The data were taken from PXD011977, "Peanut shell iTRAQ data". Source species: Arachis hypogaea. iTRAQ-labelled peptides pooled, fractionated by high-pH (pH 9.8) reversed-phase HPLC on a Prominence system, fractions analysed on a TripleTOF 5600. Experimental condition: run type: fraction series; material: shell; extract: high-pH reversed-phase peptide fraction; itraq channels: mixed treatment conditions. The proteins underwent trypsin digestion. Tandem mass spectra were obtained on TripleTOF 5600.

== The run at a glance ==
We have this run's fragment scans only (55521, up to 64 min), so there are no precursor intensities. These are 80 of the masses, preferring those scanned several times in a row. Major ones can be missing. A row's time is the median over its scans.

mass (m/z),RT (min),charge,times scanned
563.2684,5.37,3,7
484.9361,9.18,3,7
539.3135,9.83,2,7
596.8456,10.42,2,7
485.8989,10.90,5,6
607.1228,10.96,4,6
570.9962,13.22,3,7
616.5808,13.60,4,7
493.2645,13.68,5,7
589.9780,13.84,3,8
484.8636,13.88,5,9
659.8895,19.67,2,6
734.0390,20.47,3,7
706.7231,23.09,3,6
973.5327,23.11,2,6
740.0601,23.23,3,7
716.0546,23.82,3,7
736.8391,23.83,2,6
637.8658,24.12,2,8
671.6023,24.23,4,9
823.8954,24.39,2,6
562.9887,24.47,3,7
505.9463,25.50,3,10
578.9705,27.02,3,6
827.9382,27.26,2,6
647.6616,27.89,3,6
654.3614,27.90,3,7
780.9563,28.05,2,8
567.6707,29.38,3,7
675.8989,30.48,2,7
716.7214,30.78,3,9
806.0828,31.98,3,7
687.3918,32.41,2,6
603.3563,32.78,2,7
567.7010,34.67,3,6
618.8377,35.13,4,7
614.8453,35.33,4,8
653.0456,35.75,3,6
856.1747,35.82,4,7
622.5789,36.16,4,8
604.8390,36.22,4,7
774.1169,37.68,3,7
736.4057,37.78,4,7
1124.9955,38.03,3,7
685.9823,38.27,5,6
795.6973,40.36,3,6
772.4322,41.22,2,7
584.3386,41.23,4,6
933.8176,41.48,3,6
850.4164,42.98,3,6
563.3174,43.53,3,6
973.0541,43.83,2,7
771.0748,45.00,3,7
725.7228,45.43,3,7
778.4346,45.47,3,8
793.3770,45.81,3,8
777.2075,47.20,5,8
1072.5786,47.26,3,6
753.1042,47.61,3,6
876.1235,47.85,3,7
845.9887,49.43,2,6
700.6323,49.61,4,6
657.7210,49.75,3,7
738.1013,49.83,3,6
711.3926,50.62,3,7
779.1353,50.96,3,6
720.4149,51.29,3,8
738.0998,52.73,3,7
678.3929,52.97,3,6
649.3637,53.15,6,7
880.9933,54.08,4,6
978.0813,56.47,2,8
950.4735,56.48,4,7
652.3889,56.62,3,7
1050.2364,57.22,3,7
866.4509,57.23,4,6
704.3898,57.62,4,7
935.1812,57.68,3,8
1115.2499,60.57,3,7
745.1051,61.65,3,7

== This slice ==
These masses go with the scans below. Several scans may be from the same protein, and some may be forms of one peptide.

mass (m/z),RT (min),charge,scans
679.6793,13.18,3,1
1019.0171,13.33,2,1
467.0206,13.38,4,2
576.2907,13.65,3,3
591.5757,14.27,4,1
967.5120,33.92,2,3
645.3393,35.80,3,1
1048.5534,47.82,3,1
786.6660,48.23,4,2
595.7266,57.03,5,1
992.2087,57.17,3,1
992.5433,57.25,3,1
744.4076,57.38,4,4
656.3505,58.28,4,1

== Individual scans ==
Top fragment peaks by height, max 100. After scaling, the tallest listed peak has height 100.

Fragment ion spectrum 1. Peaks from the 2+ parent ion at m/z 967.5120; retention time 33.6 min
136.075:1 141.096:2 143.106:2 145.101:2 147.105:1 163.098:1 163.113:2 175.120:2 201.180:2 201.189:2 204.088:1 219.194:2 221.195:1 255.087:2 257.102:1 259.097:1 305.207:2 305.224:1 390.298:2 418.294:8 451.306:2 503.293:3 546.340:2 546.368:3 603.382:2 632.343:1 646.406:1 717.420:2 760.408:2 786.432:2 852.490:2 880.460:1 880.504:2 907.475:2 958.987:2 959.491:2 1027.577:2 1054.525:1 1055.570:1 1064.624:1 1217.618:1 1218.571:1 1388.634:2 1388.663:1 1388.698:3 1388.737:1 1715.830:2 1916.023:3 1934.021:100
Fragment assignments: 175.120: y1 +R; 503.293: y4 +QLS; 632.343: y5 +E; 760.408: y6 +Q; 907.475: y7 +F; 1054.525: y8 +F; 1217.618: y9 +Y; 1388.663: y11 +GN; 418.294: b1 +(itraq8)-L; 546.368: b2 +Q; 603.382: b3 +G; 717.420: b4 +N; 880.504: b5 +Y; 1027.577: b6 +F; 390.298: a1; 852.490: a5; 958.987: prec-NH3++; 1934.021: prec; 136.075: imm. Y; 959.491: prec-NH3++ 13C
Rank 1: (itraq8)-LQGNYFFQEQLSR (prob. 0.99)
Source protein: Uncharacterized protein (Ahy_Scaffold1g106726, A0A444WRN4)

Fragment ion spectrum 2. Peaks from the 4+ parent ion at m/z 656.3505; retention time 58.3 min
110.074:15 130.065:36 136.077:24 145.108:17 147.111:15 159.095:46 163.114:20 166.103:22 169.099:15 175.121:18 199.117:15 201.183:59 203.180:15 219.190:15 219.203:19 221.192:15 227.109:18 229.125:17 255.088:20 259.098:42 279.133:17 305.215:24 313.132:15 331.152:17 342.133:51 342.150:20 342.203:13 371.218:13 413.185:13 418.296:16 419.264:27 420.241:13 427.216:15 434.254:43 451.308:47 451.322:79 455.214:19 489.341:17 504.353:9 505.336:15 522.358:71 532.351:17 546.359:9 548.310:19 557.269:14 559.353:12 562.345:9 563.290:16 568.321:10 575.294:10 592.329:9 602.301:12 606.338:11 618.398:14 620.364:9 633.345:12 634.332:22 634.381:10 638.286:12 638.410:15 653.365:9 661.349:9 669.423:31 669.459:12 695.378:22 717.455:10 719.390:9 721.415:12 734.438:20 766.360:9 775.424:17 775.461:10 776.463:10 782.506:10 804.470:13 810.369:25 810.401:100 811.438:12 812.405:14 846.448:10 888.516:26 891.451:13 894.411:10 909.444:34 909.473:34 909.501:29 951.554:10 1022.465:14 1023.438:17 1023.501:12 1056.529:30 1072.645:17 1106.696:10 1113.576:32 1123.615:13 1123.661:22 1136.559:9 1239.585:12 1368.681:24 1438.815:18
Fragment assignments: 451.322: y1 +K(itraq8); 522.358: y2 +A; 669.423: y3 +F; 782.506: y4 +L; 1123.615: y7 +PED; 434.254: b1 +(itraq8)-E; 695.378: b3 +NF; 810.401: b4 +D; 909.473: b5 +V; 1056.529: b6 +F; 505.336: y2-NH3; 653.365: y9-H2O++; 775.424: y11-NH3++; 891.451: b5-H2O; 342.133: internal PED; 427.216: internal SIPE; 455.214: internal IPED; 159.095: imm. W; 305.215: tag ion
Rank 1: (itraq8)-ENFDVFGWSIPEDLFAK(itraq8) (prob. 0.99)
Source protein: NADP-dependent oxidoreductase domain-containing protein (Ahy_A02g007109, A0A445EC33)

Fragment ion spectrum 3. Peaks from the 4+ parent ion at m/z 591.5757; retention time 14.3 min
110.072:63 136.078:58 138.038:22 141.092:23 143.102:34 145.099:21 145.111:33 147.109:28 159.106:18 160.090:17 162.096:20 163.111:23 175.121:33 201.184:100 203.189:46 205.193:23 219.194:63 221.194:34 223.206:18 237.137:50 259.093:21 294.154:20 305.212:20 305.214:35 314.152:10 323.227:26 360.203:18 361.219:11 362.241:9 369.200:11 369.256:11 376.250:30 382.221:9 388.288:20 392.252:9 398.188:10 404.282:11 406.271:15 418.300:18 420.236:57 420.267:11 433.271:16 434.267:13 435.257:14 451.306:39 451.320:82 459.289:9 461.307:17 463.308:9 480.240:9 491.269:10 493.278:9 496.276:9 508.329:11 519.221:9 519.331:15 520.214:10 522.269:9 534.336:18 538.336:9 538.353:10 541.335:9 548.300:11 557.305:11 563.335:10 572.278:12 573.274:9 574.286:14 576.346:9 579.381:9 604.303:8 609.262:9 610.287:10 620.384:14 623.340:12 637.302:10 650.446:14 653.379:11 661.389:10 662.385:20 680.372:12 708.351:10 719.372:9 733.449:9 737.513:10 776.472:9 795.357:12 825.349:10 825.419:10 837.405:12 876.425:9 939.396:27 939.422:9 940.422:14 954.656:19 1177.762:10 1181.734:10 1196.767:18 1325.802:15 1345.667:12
Fragment assignments: 451.320: y1 +K(itraq8); 954.656: y3 +AK(itraq8); 1196.767: y5 +EI; 1325.802: y6 +E; 237.137: b2 +VH; 294.154: b3 +G; 480.240: b4 +W; 825.349: b7 +ETD; 939.396: b8 +N; 110.072: imm. H; 305.212: tag ion
Rank 1: VHGWETDNVEEIAK(itraq8)K(itraq8) (prob. 0.99)
Source protein: Adenosine kinase (Ahy_A02g005504, A0A445E7D6)

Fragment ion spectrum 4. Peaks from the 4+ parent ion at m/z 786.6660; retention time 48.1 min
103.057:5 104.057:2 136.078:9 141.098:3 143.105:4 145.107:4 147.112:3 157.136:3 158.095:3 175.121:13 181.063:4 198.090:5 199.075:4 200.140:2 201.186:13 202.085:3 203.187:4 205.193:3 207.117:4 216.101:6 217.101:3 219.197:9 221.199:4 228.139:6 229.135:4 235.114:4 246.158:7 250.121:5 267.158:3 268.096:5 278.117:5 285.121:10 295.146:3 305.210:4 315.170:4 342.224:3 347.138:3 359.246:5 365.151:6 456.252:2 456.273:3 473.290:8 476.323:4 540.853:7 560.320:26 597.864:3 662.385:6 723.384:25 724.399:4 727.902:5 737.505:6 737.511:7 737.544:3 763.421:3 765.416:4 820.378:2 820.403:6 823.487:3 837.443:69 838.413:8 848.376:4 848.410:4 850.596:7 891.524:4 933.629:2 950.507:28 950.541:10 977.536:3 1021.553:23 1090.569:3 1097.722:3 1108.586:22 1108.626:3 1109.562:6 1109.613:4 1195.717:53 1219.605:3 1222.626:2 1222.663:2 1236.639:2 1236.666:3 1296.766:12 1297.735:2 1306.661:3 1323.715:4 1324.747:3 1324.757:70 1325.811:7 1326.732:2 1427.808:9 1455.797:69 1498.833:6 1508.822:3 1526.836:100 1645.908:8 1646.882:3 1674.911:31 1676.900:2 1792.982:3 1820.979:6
Fragment assignments: 175.121: y1 +R; 246.158: y2 +A; 359.246: y3 +L; 473.290: y4 +N; 560.320: y5 +S; 723.384: y6 +Y; 950.507: y8 +LN; 1021.553: y9 +A; 1108.586: y10 +S; 1236.639: y11 +Q; 737.511: b1 +(itraq8)-K(itraq8); 850.596: b2 +L; 476.323: b3++ +T; 540.853: b4++ +E; 1195.717: b5 +D; 1324.757: b6 +E; 1455.797: b7 +M; 1526.836: b8 +A; 837.443: b9++ +F; 1820.979: b10 +F; 158.095: y1-NH3; 456.252: y4-NH3; 820.403: y7-NH3; 1090.569: y10-H2O; 1219.605: y11-NH3; 1306.661: y12-NH3; 933.629: b3-H2O; 1508.822: b8-H2O; 1296.766: a6; 1427.808: a7; 1792.982: a10; 198.090: internal SQ-H2O; 202.085: internal SN; 216.101: internal SQ; 250.121: internal NY-CO; 278.117: internal NY; 295.146: internal FF; 315.170: internal SNL; 136.078: imm. Y
Rank 1: (itraq8)-K(itraq8)LTEDEMAFFSQSALNYSNLAR (prob. 0.99)
Source protein: Uncharacterized protein (Ahy_Scaffold1g106726, A0A444WRN4)

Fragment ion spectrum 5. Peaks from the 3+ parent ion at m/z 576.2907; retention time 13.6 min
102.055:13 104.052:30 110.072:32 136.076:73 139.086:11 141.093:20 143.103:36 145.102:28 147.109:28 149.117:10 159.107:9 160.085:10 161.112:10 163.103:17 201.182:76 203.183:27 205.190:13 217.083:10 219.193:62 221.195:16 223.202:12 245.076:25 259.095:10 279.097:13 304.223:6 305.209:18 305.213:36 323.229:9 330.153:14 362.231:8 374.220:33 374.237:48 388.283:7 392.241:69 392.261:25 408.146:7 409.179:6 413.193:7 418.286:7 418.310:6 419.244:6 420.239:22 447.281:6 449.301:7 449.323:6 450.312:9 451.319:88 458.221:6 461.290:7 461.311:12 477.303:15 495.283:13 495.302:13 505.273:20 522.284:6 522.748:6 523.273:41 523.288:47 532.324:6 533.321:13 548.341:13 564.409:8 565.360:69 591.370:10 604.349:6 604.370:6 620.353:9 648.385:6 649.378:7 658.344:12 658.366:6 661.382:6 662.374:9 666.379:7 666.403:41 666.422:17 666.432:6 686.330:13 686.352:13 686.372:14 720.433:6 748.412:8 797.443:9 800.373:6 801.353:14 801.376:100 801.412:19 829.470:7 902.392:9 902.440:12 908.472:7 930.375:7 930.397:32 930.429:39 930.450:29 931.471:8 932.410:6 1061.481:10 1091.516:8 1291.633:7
Fragment assignments: 451.319: y1 +K(itraq8); 565.360: y2 +N; 666.403: y3 +T; 797.443: y4 +M; 392.241: b1 +(itraq8)-S; 523.288: b2 +M; 686.352: b3 +Y; 801.376: b4 +D; 930.429: b5 +E; 548.341: y2-NH3; 649.378: y3-NH3; 908.472: y5-H2O; 505.273: b2-H2O; 495.283: a2; 658.344: a3; 102.055: imm. E; 104.052: imm. M; 136.076: imm. Y; 305.213: tag ion
Rank 1: (itraq8)-SMYDEMTNK(itraq8) (prob. 0.99)
Source protein: Adenosine kinase (Ahy_A02g005504, A0A445E7D6)

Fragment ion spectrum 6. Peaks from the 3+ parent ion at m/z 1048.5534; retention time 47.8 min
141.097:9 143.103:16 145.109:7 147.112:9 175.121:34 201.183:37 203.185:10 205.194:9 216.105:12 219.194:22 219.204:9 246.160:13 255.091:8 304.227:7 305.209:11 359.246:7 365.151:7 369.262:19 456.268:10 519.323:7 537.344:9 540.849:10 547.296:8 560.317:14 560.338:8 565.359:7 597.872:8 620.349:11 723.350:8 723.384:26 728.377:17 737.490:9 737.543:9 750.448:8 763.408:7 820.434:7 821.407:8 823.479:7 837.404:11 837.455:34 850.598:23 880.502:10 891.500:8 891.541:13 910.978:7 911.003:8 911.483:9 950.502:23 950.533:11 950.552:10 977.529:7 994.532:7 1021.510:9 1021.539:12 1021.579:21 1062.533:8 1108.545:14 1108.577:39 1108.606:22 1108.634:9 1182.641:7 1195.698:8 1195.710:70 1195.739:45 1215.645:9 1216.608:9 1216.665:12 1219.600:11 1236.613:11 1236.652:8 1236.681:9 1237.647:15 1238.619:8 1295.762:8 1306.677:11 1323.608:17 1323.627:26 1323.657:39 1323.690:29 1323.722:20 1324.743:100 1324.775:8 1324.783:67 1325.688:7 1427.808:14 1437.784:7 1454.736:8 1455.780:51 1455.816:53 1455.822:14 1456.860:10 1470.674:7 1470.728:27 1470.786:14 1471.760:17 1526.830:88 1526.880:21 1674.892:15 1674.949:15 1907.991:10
The same neutral mass as scan 4, at another charge and at about the same time. Recurring here: scan 4's y2, y3, y5, y6, y8, y9, y10 and y11.
Fragment assignments: 175.121: y1 +R; 246.160: y2 +A; 359.246: y3 +L; 560.317: y5 +SN; 723.384: y6 +Y; 950.502: y8 +LN; 1021.539: y9 +A; 1108.577: y10 +S; 1236.652: y11 +Q; 1323.657: y12 +S; 1470.728: y13 +F; 369.262: b1++ +(itraq8)-K(itraq8); 850.598: b2 +L; 540.849: b4++ +TE; 1195.710: b5 +D; 1324.743: b6 +E; 1455.780: b7 +M; 1526.830: b8 +A; 837.455: b9++ +F; 910.978: b10++ +F; 1907.991: b11 +S; 1219.600: y11-NH3; 1437.784: b7-H2O; 1427.808: a7; 911.483: b10++ 13C
Rank 1: (itraq8)-K(itraq8)LTEDEMAFFSQSALNYSNLAR (prob. 0.99)
Source protein: Uncharacterized protein (Ahy_Scaffold1g106726, A0A444WRN4)

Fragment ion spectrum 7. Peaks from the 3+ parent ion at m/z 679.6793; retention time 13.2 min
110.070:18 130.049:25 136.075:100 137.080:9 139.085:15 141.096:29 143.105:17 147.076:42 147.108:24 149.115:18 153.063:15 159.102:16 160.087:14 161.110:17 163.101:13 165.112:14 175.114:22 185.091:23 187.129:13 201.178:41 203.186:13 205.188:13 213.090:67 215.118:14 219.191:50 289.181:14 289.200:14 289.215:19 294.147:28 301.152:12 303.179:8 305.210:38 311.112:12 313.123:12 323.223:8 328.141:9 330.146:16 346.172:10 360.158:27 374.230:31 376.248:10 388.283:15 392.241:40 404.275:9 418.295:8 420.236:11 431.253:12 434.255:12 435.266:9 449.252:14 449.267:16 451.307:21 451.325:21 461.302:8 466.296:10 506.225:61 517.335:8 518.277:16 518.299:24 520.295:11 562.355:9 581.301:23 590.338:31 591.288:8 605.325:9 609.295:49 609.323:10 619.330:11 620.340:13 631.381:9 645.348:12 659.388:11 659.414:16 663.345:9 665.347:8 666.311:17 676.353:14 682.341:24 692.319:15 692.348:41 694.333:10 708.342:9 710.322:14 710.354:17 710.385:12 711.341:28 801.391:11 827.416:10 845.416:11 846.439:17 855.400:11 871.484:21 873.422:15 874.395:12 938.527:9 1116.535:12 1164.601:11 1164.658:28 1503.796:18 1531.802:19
Fragment assignments: 147.076: y1 +Q; 294.147: y2 +F; 506.225: y4 +PD; 938.527: y5 +K(itraq8); 1164.601: y7 +PE; 392.241: b1 +(itraq8)-S; 449.267: b2 +G; 609.295: b3 +C(cam); 710.354: b4 +T; 873.422: b5 +Y; 1531.802: b8 +PEK(itraq8); 130.049: y1-NH3; 431.253: b2-H2O; 591.288: b3-H2O; 855.400: b5-H2O; 581.301: a3; 845.416: a5; 360.158: internal PDF; 871.484: internal PEK(itraq8)PD; 136.075: imm. Y; 305.210: tag ion
Rank 1: (itraq8)-SGC(cam)TYPEK(itraq8)PDFQ (prob. 0.99)
Source protein: Adenosine kinase (Ahy_A02g005504, A0A445E7D6)

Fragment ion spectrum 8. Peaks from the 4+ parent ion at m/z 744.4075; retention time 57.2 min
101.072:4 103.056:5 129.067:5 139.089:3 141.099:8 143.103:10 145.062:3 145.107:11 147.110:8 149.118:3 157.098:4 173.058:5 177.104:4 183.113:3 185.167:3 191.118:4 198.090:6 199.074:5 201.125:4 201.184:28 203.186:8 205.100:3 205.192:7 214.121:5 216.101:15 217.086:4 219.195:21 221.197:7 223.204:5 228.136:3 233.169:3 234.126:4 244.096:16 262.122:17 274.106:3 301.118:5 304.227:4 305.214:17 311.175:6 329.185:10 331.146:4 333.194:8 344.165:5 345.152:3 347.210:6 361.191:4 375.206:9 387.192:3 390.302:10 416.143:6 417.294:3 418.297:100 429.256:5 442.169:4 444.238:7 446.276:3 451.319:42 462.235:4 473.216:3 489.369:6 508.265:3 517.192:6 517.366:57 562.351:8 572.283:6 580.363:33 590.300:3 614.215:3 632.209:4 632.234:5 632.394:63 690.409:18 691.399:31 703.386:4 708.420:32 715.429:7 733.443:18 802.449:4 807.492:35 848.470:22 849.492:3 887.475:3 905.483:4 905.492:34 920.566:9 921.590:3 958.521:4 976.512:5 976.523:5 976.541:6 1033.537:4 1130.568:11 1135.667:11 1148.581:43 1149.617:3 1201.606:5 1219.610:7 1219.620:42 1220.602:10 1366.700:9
Fragment assignments: 451.319: y1 +K(itraq8); 580.363: y2 +E; 708.420: y3 +Q; 807.492: y4 +V; 920.566: y5 +L; 1135.667: y7 +SQ; 418.297: b1 +(itraq8)-L; 517.366: b2 +V; 632.394: b3 +D; 733.443: b4 +T; 848.470: b5 +N(deam); 905.492: b6 +G; 976.523: b7 +A; 1148.581: b9 +GD; 1219.610: b10 +A; 1366.700: b11 +F; 562.351: y2-H2O; 690.409: y3-H2O; 691.399: y3-NH3; 715.429: b4-H2O; 887.475: b6-H2O; 958.521: b7-H2O; 1130.568: b9-H2O; 1201.606: b10-H2O; 390.302: a1; 489.369: a2; 129.067: internal GA; 145.062: internal N(deam)G-CO; 157.098: internal VG; 173.058: internal N(deam)G; 177.104: internal GF-CO; 183.113: internal LS-H2O; 198.090: internal SQ-H2O; 201.125: internal LS; 205.100: internal GF; 214.121: internal VGG; 216.101: internal SQ; 228.136: internal VQ; 262.122: internal GGF; 274.106: internal TN(deam)G; 301.118: internal N(deam)GAG; 311.175: internal LSQ-H2O; 329.185: internal LSQ; 361.191: internal FVGG; 375.206: internal AFVG; 101.072: imm. Q; 305.214: tag ion
Rank 1: (itraq8)-LVDTN(deam)GAGDAFVGGFLSQLVQEK(itraq8) (prob. 0.99)
Source protein: Adenosine kinase (Ahy_A02g005504, A0A445E7D6)

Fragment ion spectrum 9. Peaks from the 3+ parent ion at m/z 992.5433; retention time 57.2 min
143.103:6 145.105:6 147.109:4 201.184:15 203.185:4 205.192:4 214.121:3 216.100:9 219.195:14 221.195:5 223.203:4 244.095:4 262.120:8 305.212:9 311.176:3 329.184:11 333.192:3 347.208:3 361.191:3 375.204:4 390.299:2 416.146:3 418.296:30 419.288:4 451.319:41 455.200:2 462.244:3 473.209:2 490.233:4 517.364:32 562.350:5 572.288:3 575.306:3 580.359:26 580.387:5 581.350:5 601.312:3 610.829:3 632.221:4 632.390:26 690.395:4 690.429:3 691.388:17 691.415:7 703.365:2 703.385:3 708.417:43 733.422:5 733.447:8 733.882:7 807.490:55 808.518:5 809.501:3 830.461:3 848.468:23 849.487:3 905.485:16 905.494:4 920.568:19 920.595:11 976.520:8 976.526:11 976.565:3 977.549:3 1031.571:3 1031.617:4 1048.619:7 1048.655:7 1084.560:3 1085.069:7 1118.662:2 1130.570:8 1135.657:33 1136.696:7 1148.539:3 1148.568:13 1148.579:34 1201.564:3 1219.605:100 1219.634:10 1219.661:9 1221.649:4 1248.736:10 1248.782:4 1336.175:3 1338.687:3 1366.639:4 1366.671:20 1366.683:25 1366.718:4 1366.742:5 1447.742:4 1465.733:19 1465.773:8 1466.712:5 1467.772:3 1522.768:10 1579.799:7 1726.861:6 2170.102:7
Fragment assignments: 451.319: y1 +K(itraq8); 580.359: y2 +E; 708.417: y3 +Q; 807.490: y4 +V; 920.568: y5 +L; 1048.619: y6 +Q; 1135.657: y7 +S; 1248.736: y8 +L; 418.296: b1 +(itraq8)-L; 517.364: b2 +V; 632.390: b3 +D; 733.447: b4 +T; 848.468: b5 +N(deam); 905.485: b6 +G; 976.526: b7 +A; 1148.568: b9 +GD; 1219.605: b10 +A; 1366.683: b11 +F; 1465.733: b12 +V; 1522.768: b13 +G; 1579.799: b14 +G; 1726.861: b15 +F; 562.350: y2-H2O; 690.395: y3-H2O; 691.388: y3-NH3; 1031.617: y6-NH3; 905.494: y14-NH3++; 830.461: b5-H2O; 1130.570: b9-H2O; 1447.742: b12-H2O; 390.299: a1; 1338.687: a11; 262.120: internal GGF; 375.204: internal AFVG; 305.212: tag ion
Rank 1: (itraq8)-LVDTN(deam)GAGDAFVGGFLSQLVQEK(itraq8) selected as M+1 (prob. 0.90)
Source protein: Adenosine kinase (Ahy_A02g005504, A0A445E7D6)

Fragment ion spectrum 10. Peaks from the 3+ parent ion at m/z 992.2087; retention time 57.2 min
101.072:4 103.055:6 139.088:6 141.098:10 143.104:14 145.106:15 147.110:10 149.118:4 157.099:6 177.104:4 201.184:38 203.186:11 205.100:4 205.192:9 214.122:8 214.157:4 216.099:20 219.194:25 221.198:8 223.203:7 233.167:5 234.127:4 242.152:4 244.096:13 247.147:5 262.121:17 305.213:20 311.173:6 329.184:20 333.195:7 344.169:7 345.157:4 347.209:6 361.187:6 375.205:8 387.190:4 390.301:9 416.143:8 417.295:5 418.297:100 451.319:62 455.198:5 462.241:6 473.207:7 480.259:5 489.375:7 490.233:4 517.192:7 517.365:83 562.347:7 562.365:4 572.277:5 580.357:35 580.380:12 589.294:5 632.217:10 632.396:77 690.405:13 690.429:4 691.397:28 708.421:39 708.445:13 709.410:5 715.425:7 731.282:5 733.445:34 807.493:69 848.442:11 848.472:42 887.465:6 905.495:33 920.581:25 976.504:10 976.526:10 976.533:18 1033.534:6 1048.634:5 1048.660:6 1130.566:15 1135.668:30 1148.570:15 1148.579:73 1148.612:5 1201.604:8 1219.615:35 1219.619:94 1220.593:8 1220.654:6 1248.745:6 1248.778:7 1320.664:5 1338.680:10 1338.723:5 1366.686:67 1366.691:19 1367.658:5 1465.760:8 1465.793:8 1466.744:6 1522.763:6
Same neutral mass as scan 8, at another charge and at about the same time. The peaks in common include that scan's b10, b11, y1, y2, y3, y4, y5 and y7.
Fragment assignments: 451.319: y1 +K(itraq8); 580.357: y2 +E; 708.421: y3 +Q; 807.493: y4 +V; 920.581: y5 +L; 1048.634: y6 +Q; 1135.668: y7 +S; 1248.745: y8 +L; 418.297: b1 +(itraq8)-L; 517.365: b2 +V; 632.396: b3 +D; 733.445: b4 +T; 848.472: b5 +N(deam); 905.495: b6 +G; 976.526: b7 +A; 1033.534: b8 +G; 1148.570: b9 +D; 1219.615: b10 +A; 1366.686: b11 +F; 1465.760: b12 +V; 1522.763: b13 +G; 562.347: y2-H2O; 690.405: y3-H2O; 691.397: y3-NH3; 715.425: b4-H2O; 887.465: b6-H2O; 1130.566: b9-H2O; 1201.604: b10-H2O; 390.301: a1; 489.375: a2; 1338.680: a11; 157.099: internal VG; 177.104: internal GF-CO; 205.100: internal GF; 214.157: internal QL-CO; 216.099: internal SQ; 242.152: internal QL; 262.121: internal GGF; 311.173: internal LSQ-H2O; 329.184: internal LSQ; 361.187: internal FVGG; 375.205: internal AFVG; 101.072: imm. Q; 305.213: tag ion
Rank 1: (itraq8)-LVDTN(deam)GAGDAFVGGFLSQLVQEK(itraq8) (prob. 0.99)
Source protein: Adenosine kinase (Ahy_A02g005504, A0A445E7D6)

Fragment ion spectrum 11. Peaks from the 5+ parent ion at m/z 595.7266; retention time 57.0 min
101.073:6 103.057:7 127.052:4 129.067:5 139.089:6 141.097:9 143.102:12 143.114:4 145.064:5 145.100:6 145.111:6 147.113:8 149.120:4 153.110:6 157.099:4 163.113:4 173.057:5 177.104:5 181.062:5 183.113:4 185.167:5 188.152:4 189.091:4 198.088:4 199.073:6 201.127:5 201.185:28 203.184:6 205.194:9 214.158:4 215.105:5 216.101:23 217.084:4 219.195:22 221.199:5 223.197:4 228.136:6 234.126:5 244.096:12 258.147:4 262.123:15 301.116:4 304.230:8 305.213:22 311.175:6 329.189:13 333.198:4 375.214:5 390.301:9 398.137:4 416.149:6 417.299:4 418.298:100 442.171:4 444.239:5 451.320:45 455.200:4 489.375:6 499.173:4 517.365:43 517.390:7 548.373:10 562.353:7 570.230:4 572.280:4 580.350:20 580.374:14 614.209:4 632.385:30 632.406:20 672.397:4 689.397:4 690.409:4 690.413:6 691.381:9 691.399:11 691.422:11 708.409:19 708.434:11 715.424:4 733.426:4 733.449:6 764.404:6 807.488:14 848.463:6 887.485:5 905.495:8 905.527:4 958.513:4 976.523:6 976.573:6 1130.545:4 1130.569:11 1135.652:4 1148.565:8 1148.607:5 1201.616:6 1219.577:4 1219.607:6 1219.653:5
The same neutral mass as scan 8, at another charge and at about the same time. The peaks in common include scan 8's b7, b9, b10, y1, y2, y3, y4 and y7.
Fragment assignments: 451.320: y1 +K(itraq8); 580.350: y2 +E; 708.409: y3 +Q; 807.488: y4 +V; 1135.652: y7 +SQL; 418.298: b1 +(itraq8)-L; 517.365: b2 +V; 632.385: b3 +D; 733.449: b4 +T; 848.463: b5 +N(deam); 905.495: b6 +G; 976.523: b7 +A; 1148.565: b9 +GD; 1219.607: b10 +A; 562.353: y2-H2O; 690.409: y3-H2O; 691.399: y3-NH3; 689.397: y9-H2O++; 715.424: b4-H2O; 887.485: b6-H2O; 958.513: b7-H2O; 1130.569: b9-H2O; 1201.616: b10-H2O; 390.301: a1; 489.375: a2; 129.067: internal GA; 173.057: internal N(deam)G; 199.073: internal DT-H2O; 217.084: internal DT; 305.213: tag ion
Rank 1: (itraq8)-LVDTN(deam)GAGDAFVGGFLSQLVQEK(itraq8) (prob. 0.99)
Source protein: Adenosine kinase (Ahy_A02g005504, A0A445E7D6)

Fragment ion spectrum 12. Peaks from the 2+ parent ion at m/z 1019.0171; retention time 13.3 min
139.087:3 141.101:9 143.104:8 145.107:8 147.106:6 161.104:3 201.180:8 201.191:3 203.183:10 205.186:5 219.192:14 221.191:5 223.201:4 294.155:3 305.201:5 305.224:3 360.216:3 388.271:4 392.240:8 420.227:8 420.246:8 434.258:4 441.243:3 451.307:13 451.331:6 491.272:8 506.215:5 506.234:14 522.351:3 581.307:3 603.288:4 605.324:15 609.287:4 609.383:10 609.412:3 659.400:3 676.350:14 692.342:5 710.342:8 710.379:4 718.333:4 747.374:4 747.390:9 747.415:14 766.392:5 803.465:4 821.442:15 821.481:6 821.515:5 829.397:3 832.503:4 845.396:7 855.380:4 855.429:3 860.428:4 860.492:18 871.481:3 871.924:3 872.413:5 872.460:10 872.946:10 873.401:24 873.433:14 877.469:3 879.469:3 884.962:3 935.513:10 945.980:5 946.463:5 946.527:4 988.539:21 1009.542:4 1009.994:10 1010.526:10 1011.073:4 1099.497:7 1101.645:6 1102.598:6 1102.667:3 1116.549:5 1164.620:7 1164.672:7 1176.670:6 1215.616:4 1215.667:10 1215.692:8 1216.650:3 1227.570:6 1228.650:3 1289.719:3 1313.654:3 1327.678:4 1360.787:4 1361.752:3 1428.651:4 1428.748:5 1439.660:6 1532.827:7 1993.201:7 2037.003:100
The same neutral mass as scan 7, at another charge and at about the same time. Recurring here: that scan's b1, b3, b4, y4 and y7.
Fragment assignments: 506.234: y4; 1164.620: y7 +PEK(itraq8); 1327.678: y8 +Y; 1428.748: y9 +T; 392.240: b1 +(itraq8)-S; 609.287: b3 +GC(cam); 710.342: b4 +T; 873.401: b5 +Y; 1099.497: b7 +PE; 766.392: b8++ +K(itraq8); 872.460: b10++ +PD; 945.980: b11++ +F; 692.342: b4-H2O; 581.307: a3; 1009.994: prec-H2O++; 2037.003: prec
Rank 1: (itraq8)-SGC(cam)TYPEK(itraq8)PDFQ (prob. 0.99)
Source protein: Adenosine kinase (Ahy_A02g005504, A0A445E7D6)
Probable co-eluting peptide: (itraq8)-DANAALQINPDSAK(itraq8), charge 2, m/z 1018.57; its peaks: 491.272: b2; 522.351: y2; 609.383: y3; 676.350: b4; 747.390: b5; 935.513: y6; 988.539: b7

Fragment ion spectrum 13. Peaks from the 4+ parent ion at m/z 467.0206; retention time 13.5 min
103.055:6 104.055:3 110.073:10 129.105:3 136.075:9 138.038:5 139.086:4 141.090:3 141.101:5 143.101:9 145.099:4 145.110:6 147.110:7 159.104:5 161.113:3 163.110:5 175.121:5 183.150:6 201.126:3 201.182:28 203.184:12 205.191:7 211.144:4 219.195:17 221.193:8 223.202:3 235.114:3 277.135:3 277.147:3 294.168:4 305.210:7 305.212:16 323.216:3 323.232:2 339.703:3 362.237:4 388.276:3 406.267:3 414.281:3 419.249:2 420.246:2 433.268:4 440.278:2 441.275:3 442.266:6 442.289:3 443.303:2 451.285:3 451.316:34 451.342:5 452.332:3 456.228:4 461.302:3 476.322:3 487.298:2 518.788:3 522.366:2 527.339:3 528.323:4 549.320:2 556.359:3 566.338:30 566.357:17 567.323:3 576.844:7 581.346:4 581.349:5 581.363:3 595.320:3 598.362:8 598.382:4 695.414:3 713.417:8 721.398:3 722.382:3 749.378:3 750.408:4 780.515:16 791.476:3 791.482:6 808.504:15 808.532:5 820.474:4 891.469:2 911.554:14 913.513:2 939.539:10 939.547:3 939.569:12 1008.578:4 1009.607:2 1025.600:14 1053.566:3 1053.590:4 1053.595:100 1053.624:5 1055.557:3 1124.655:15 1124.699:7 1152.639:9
Fragment assignments: 451.316: y1 +K(itraq8); 566.338: y2 +D; 713.417: y3 +F; 442.266: b1 +(itraq8)-H; 598.382: b2 +R; 695.414: b3 +P; 808.504: b4 +L; 939.547: b5 +M; 1053.595: b6 +N; 1152.639: b7 +V; 576.844: b7++; 549.320: y2-NH3; 581.346: b2-NH3; 339.703: b3-NH3++; 791.482: b4-NH3; 518.788: b6-NH3++; 414.281: a1; 780.515: a4; 911.554: a5; 1124.655: a7; 456.228: internal PLMN; 104.055: imm. M; 110.073: imm. H; 305.210: tag ion
Rank 1: (itraq8)-HRPLMNVFDK(itraq8) (prob. 0.99)
Source protein: Uncharacterized protein (Ahy_Scaffold1g106726, A0A444WRN4)

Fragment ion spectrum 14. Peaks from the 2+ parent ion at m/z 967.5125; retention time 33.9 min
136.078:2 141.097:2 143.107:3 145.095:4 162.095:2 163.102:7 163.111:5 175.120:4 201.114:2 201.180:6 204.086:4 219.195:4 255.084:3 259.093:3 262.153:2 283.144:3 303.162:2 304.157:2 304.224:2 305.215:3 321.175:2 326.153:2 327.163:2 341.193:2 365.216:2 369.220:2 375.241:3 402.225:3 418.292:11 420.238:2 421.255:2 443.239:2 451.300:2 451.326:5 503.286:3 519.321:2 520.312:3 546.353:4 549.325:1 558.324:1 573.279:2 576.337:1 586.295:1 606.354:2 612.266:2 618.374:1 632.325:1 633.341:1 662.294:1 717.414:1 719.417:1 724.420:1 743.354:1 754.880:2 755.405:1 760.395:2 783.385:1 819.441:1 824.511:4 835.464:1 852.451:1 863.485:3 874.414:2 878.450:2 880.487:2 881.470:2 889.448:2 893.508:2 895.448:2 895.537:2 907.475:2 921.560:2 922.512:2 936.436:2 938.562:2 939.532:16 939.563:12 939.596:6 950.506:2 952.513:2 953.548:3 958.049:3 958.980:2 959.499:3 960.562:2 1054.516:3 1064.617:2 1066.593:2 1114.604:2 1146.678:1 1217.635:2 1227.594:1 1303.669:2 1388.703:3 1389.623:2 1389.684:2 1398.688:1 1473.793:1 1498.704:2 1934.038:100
The same precursor as scan 1 and at about the same time. Shared peaks include that scan's b1, b4, b5, y1, y4, y6, y7 and y8.
Fragment assignments: 175.120: y1 +R; 262.153: y2 +S; 375.241: y3 +L; 503.286: y4 +Q; 632.325: y5 +E; 760.395: y6 +Q; 907.475: y7 +F; 1054.516: y8 +F; 418.292: b1 +(itraq8)-L; 546.353: b2 +Q; 717.414: b4 +GN; 880.487: b5 +Y; 743.354: y6-NH3; 889.448: y7-H2O; 1498.704: y12-H2O; 958.980: prec-NH3++; 136.078: imm. Y
Rank 1: (itraq8)-LQGNYFFQEQLSR (prob. 0.90)
Source protein: Uncharacterized protein (Ahy_Scaffold1g106726, A0A444WRN4)

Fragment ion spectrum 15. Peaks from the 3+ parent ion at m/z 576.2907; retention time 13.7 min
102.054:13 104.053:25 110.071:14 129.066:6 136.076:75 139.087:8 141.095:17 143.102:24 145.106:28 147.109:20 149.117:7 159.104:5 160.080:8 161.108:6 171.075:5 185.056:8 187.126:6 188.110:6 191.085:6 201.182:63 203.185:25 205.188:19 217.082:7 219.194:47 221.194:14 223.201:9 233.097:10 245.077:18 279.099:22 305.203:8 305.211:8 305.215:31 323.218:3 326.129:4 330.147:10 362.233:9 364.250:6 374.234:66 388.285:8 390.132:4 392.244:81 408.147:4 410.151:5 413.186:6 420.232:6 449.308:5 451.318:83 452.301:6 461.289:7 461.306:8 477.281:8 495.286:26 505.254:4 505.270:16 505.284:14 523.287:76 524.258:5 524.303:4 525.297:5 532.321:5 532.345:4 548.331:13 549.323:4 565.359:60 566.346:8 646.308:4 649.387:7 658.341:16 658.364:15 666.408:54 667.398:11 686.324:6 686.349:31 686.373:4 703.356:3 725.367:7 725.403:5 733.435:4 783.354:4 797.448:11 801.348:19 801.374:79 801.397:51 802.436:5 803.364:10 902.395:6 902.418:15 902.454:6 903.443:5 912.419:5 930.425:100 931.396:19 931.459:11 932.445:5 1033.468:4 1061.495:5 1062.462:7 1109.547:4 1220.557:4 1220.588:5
Same precursor as scan 5 and at about the same time. Recurring here: scan 5's b2, b3, b4, b5, y1, y2, y3 and y4.
Fragment assignments: 451.318: y1 +K(itraq8); 565.359: y2 +N; 666.408: y3 +T; 797.448: y4 +M; 392.244: b1 +(itraq8)-S; 523.287: b2 +M; 686.349: b3 +Y; 801.374: b4 +D; 930.425: b5 +E; 548.331: y2-NH3; 649.387: y3-NH3; 505.270: b2-H2O; 364.250: a1; 495.286: a2; 902.418: a5; 217.082: internal DE-CO; 233.097: internal MT; 245.077: internal DE; 279.099: internal YD; 102.054: imm. E; 104.053: imm. M; 136.076: imm. Y; 305.211: tag ion
Rank 1: (itraq8)-SMYDEMTNK(itraq8) (prob. 0.99)
Source protein: Adenosine kinase (Ahy_A02g005504, A0A445E7D6)

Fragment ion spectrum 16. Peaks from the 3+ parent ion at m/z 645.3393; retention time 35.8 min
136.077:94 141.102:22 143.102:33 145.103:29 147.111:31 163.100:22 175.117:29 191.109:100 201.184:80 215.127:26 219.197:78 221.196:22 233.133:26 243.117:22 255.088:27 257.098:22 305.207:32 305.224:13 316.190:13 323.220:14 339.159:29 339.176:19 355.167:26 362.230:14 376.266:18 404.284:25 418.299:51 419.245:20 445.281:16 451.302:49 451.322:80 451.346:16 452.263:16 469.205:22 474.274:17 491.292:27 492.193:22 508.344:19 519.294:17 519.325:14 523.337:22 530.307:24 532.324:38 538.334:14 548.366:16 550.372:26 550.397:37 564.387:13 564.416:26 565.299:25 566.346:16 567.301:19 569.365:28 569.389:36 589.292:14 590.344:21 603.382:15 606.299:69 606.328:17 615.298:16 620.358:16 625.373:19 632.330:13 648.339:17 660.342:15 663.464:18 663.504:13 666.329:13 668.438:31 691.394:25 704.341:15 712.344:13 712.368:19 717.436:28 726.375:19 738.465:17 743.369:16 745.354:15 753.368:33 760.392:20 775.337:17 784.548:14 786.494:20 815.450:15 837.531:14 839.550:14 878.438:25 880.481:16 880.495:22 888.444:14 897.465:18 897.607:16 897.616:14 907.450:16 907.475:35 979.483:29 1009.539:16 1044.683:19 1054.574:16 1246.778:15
The same neutral mass as scan 1, at another charge, but 2 min later. Recurring here: scan 1's b1, b3, y1, y5, y6 and y7.
Fragment assignments: 175.117: y1 +R; 632.330: y5; 760.392: y6 +Q; 907.475: y7 +F; 666.329: y10++ +NYF; 418.299: b1 +(itraq8)-L; 603.382: b3 +QG; 880.481: b5 +NY; 615.298: y5-NH3; 743.369: y6-NH3; 1009.539: b6-H2O; 136.077: imm. Y
Rank 1: (itraq8)-LQGNYFFQEQLSR (prob. 0.90)
Source protein: Uncharacterized protein (Ahy_Scaffold1g106726, A0A444WRN4)
Probable co-eluting peptide: (itraq8)-RPILIFIADDAVER, charge 3, m/z 644.71; its peaks: 589.292: y5; 888.444: y8; 897.616: b5; 1044.683: b6

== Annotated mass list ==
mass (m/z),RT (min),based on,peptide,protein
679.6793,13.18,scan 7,(itraq8)-SGC(cam)TYPEK(itraq8)PDFQ,Adenosine kinase (A0A445E7D6)
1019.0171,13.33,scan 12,(itraq8)-SGC(cam)TYPEK(itraq8)PDFQ,Adenosine kinase (A0A445E7D6)
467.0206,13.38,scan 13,(itraq8)-HRPLMNVFDK(itraq8),Uncharacterized protein (A0A444WRN4)
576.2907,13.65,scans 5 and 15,(itraq8)-SMYDEMTNK(itraq8),Adenosine kinase (A0A445E7D6)
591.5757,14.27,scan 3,VHGWETDNVEEIAK(itraq8)K(itraq8),Adenosine kinase (A0A445E7D6)
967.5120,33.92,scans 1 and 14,(itraq8)-LQGNYFFQEQLSR,Uncharacterized protein (A0A444WRN4)
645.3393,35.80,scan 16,(itraq8)-LQGNYFFQEQLSR,Uncharacterized protein (A0A444WRN4)
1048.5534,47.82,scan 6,(itraq8)-K(itraq8)LTEDEMAFFSQSALNYSNLAR,Uncharacterized protein (A0A444WRN4)
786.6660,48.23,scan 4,(itraq8)-K(itraq8)LTEDEMAFFSQSALNYSNLAR,Uncharacterized protein (A0A444WRN4)
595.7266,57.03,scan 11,(itraq8)-LVDTN(deam)GAGDAFVGGFLSQLVQEK(itraq8),Adenosine kinase (A0A445E7D6)
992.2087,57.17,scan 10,(itraq8)-LVDTN(deam)GAGDAFVGGFLSQLVQEK(itraq8),Adenosine kinase (A0A445E7D6)
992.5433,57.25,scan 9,(itraq8)-LVDTN(deam)GAGDAFVGGFLSQLVQEK(itraq8) selected as M+1,Adenosine kinase (A0A445E7D6)
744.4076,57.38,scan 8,(itraq8)-LVDTN(deam)GAGDAFVGGFLSQLVQEK(itraq8),Adenosine kinase (A0A445E7D6)
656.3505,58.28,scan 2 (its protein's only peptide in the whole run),(itraq8)-ENFDVFGWSIPEDLFAK(itraq8),NADP-dependent oxidoreductase domain-containing protein (A0A445EC33) (rests on one peptide)

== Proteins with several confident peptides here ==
- Scans 1, 4, 6, 13, 14 and 16: 3 peptides of Uncharacterized protein (Ahy_Scaffold1g106726, A0A444WRN4). These scans cover residues 29-51 and 191-212 of its 261 residues.
- Scans 3, 5, 7, 8, 9, 10, 11, 12 and 15: 4 peptides of Adenosine kinase (Ahy_A02g005504, A0A445E7D6). These scans cover residues 48-56, 232-246, 290-312 and 332-343 of its 343 residues.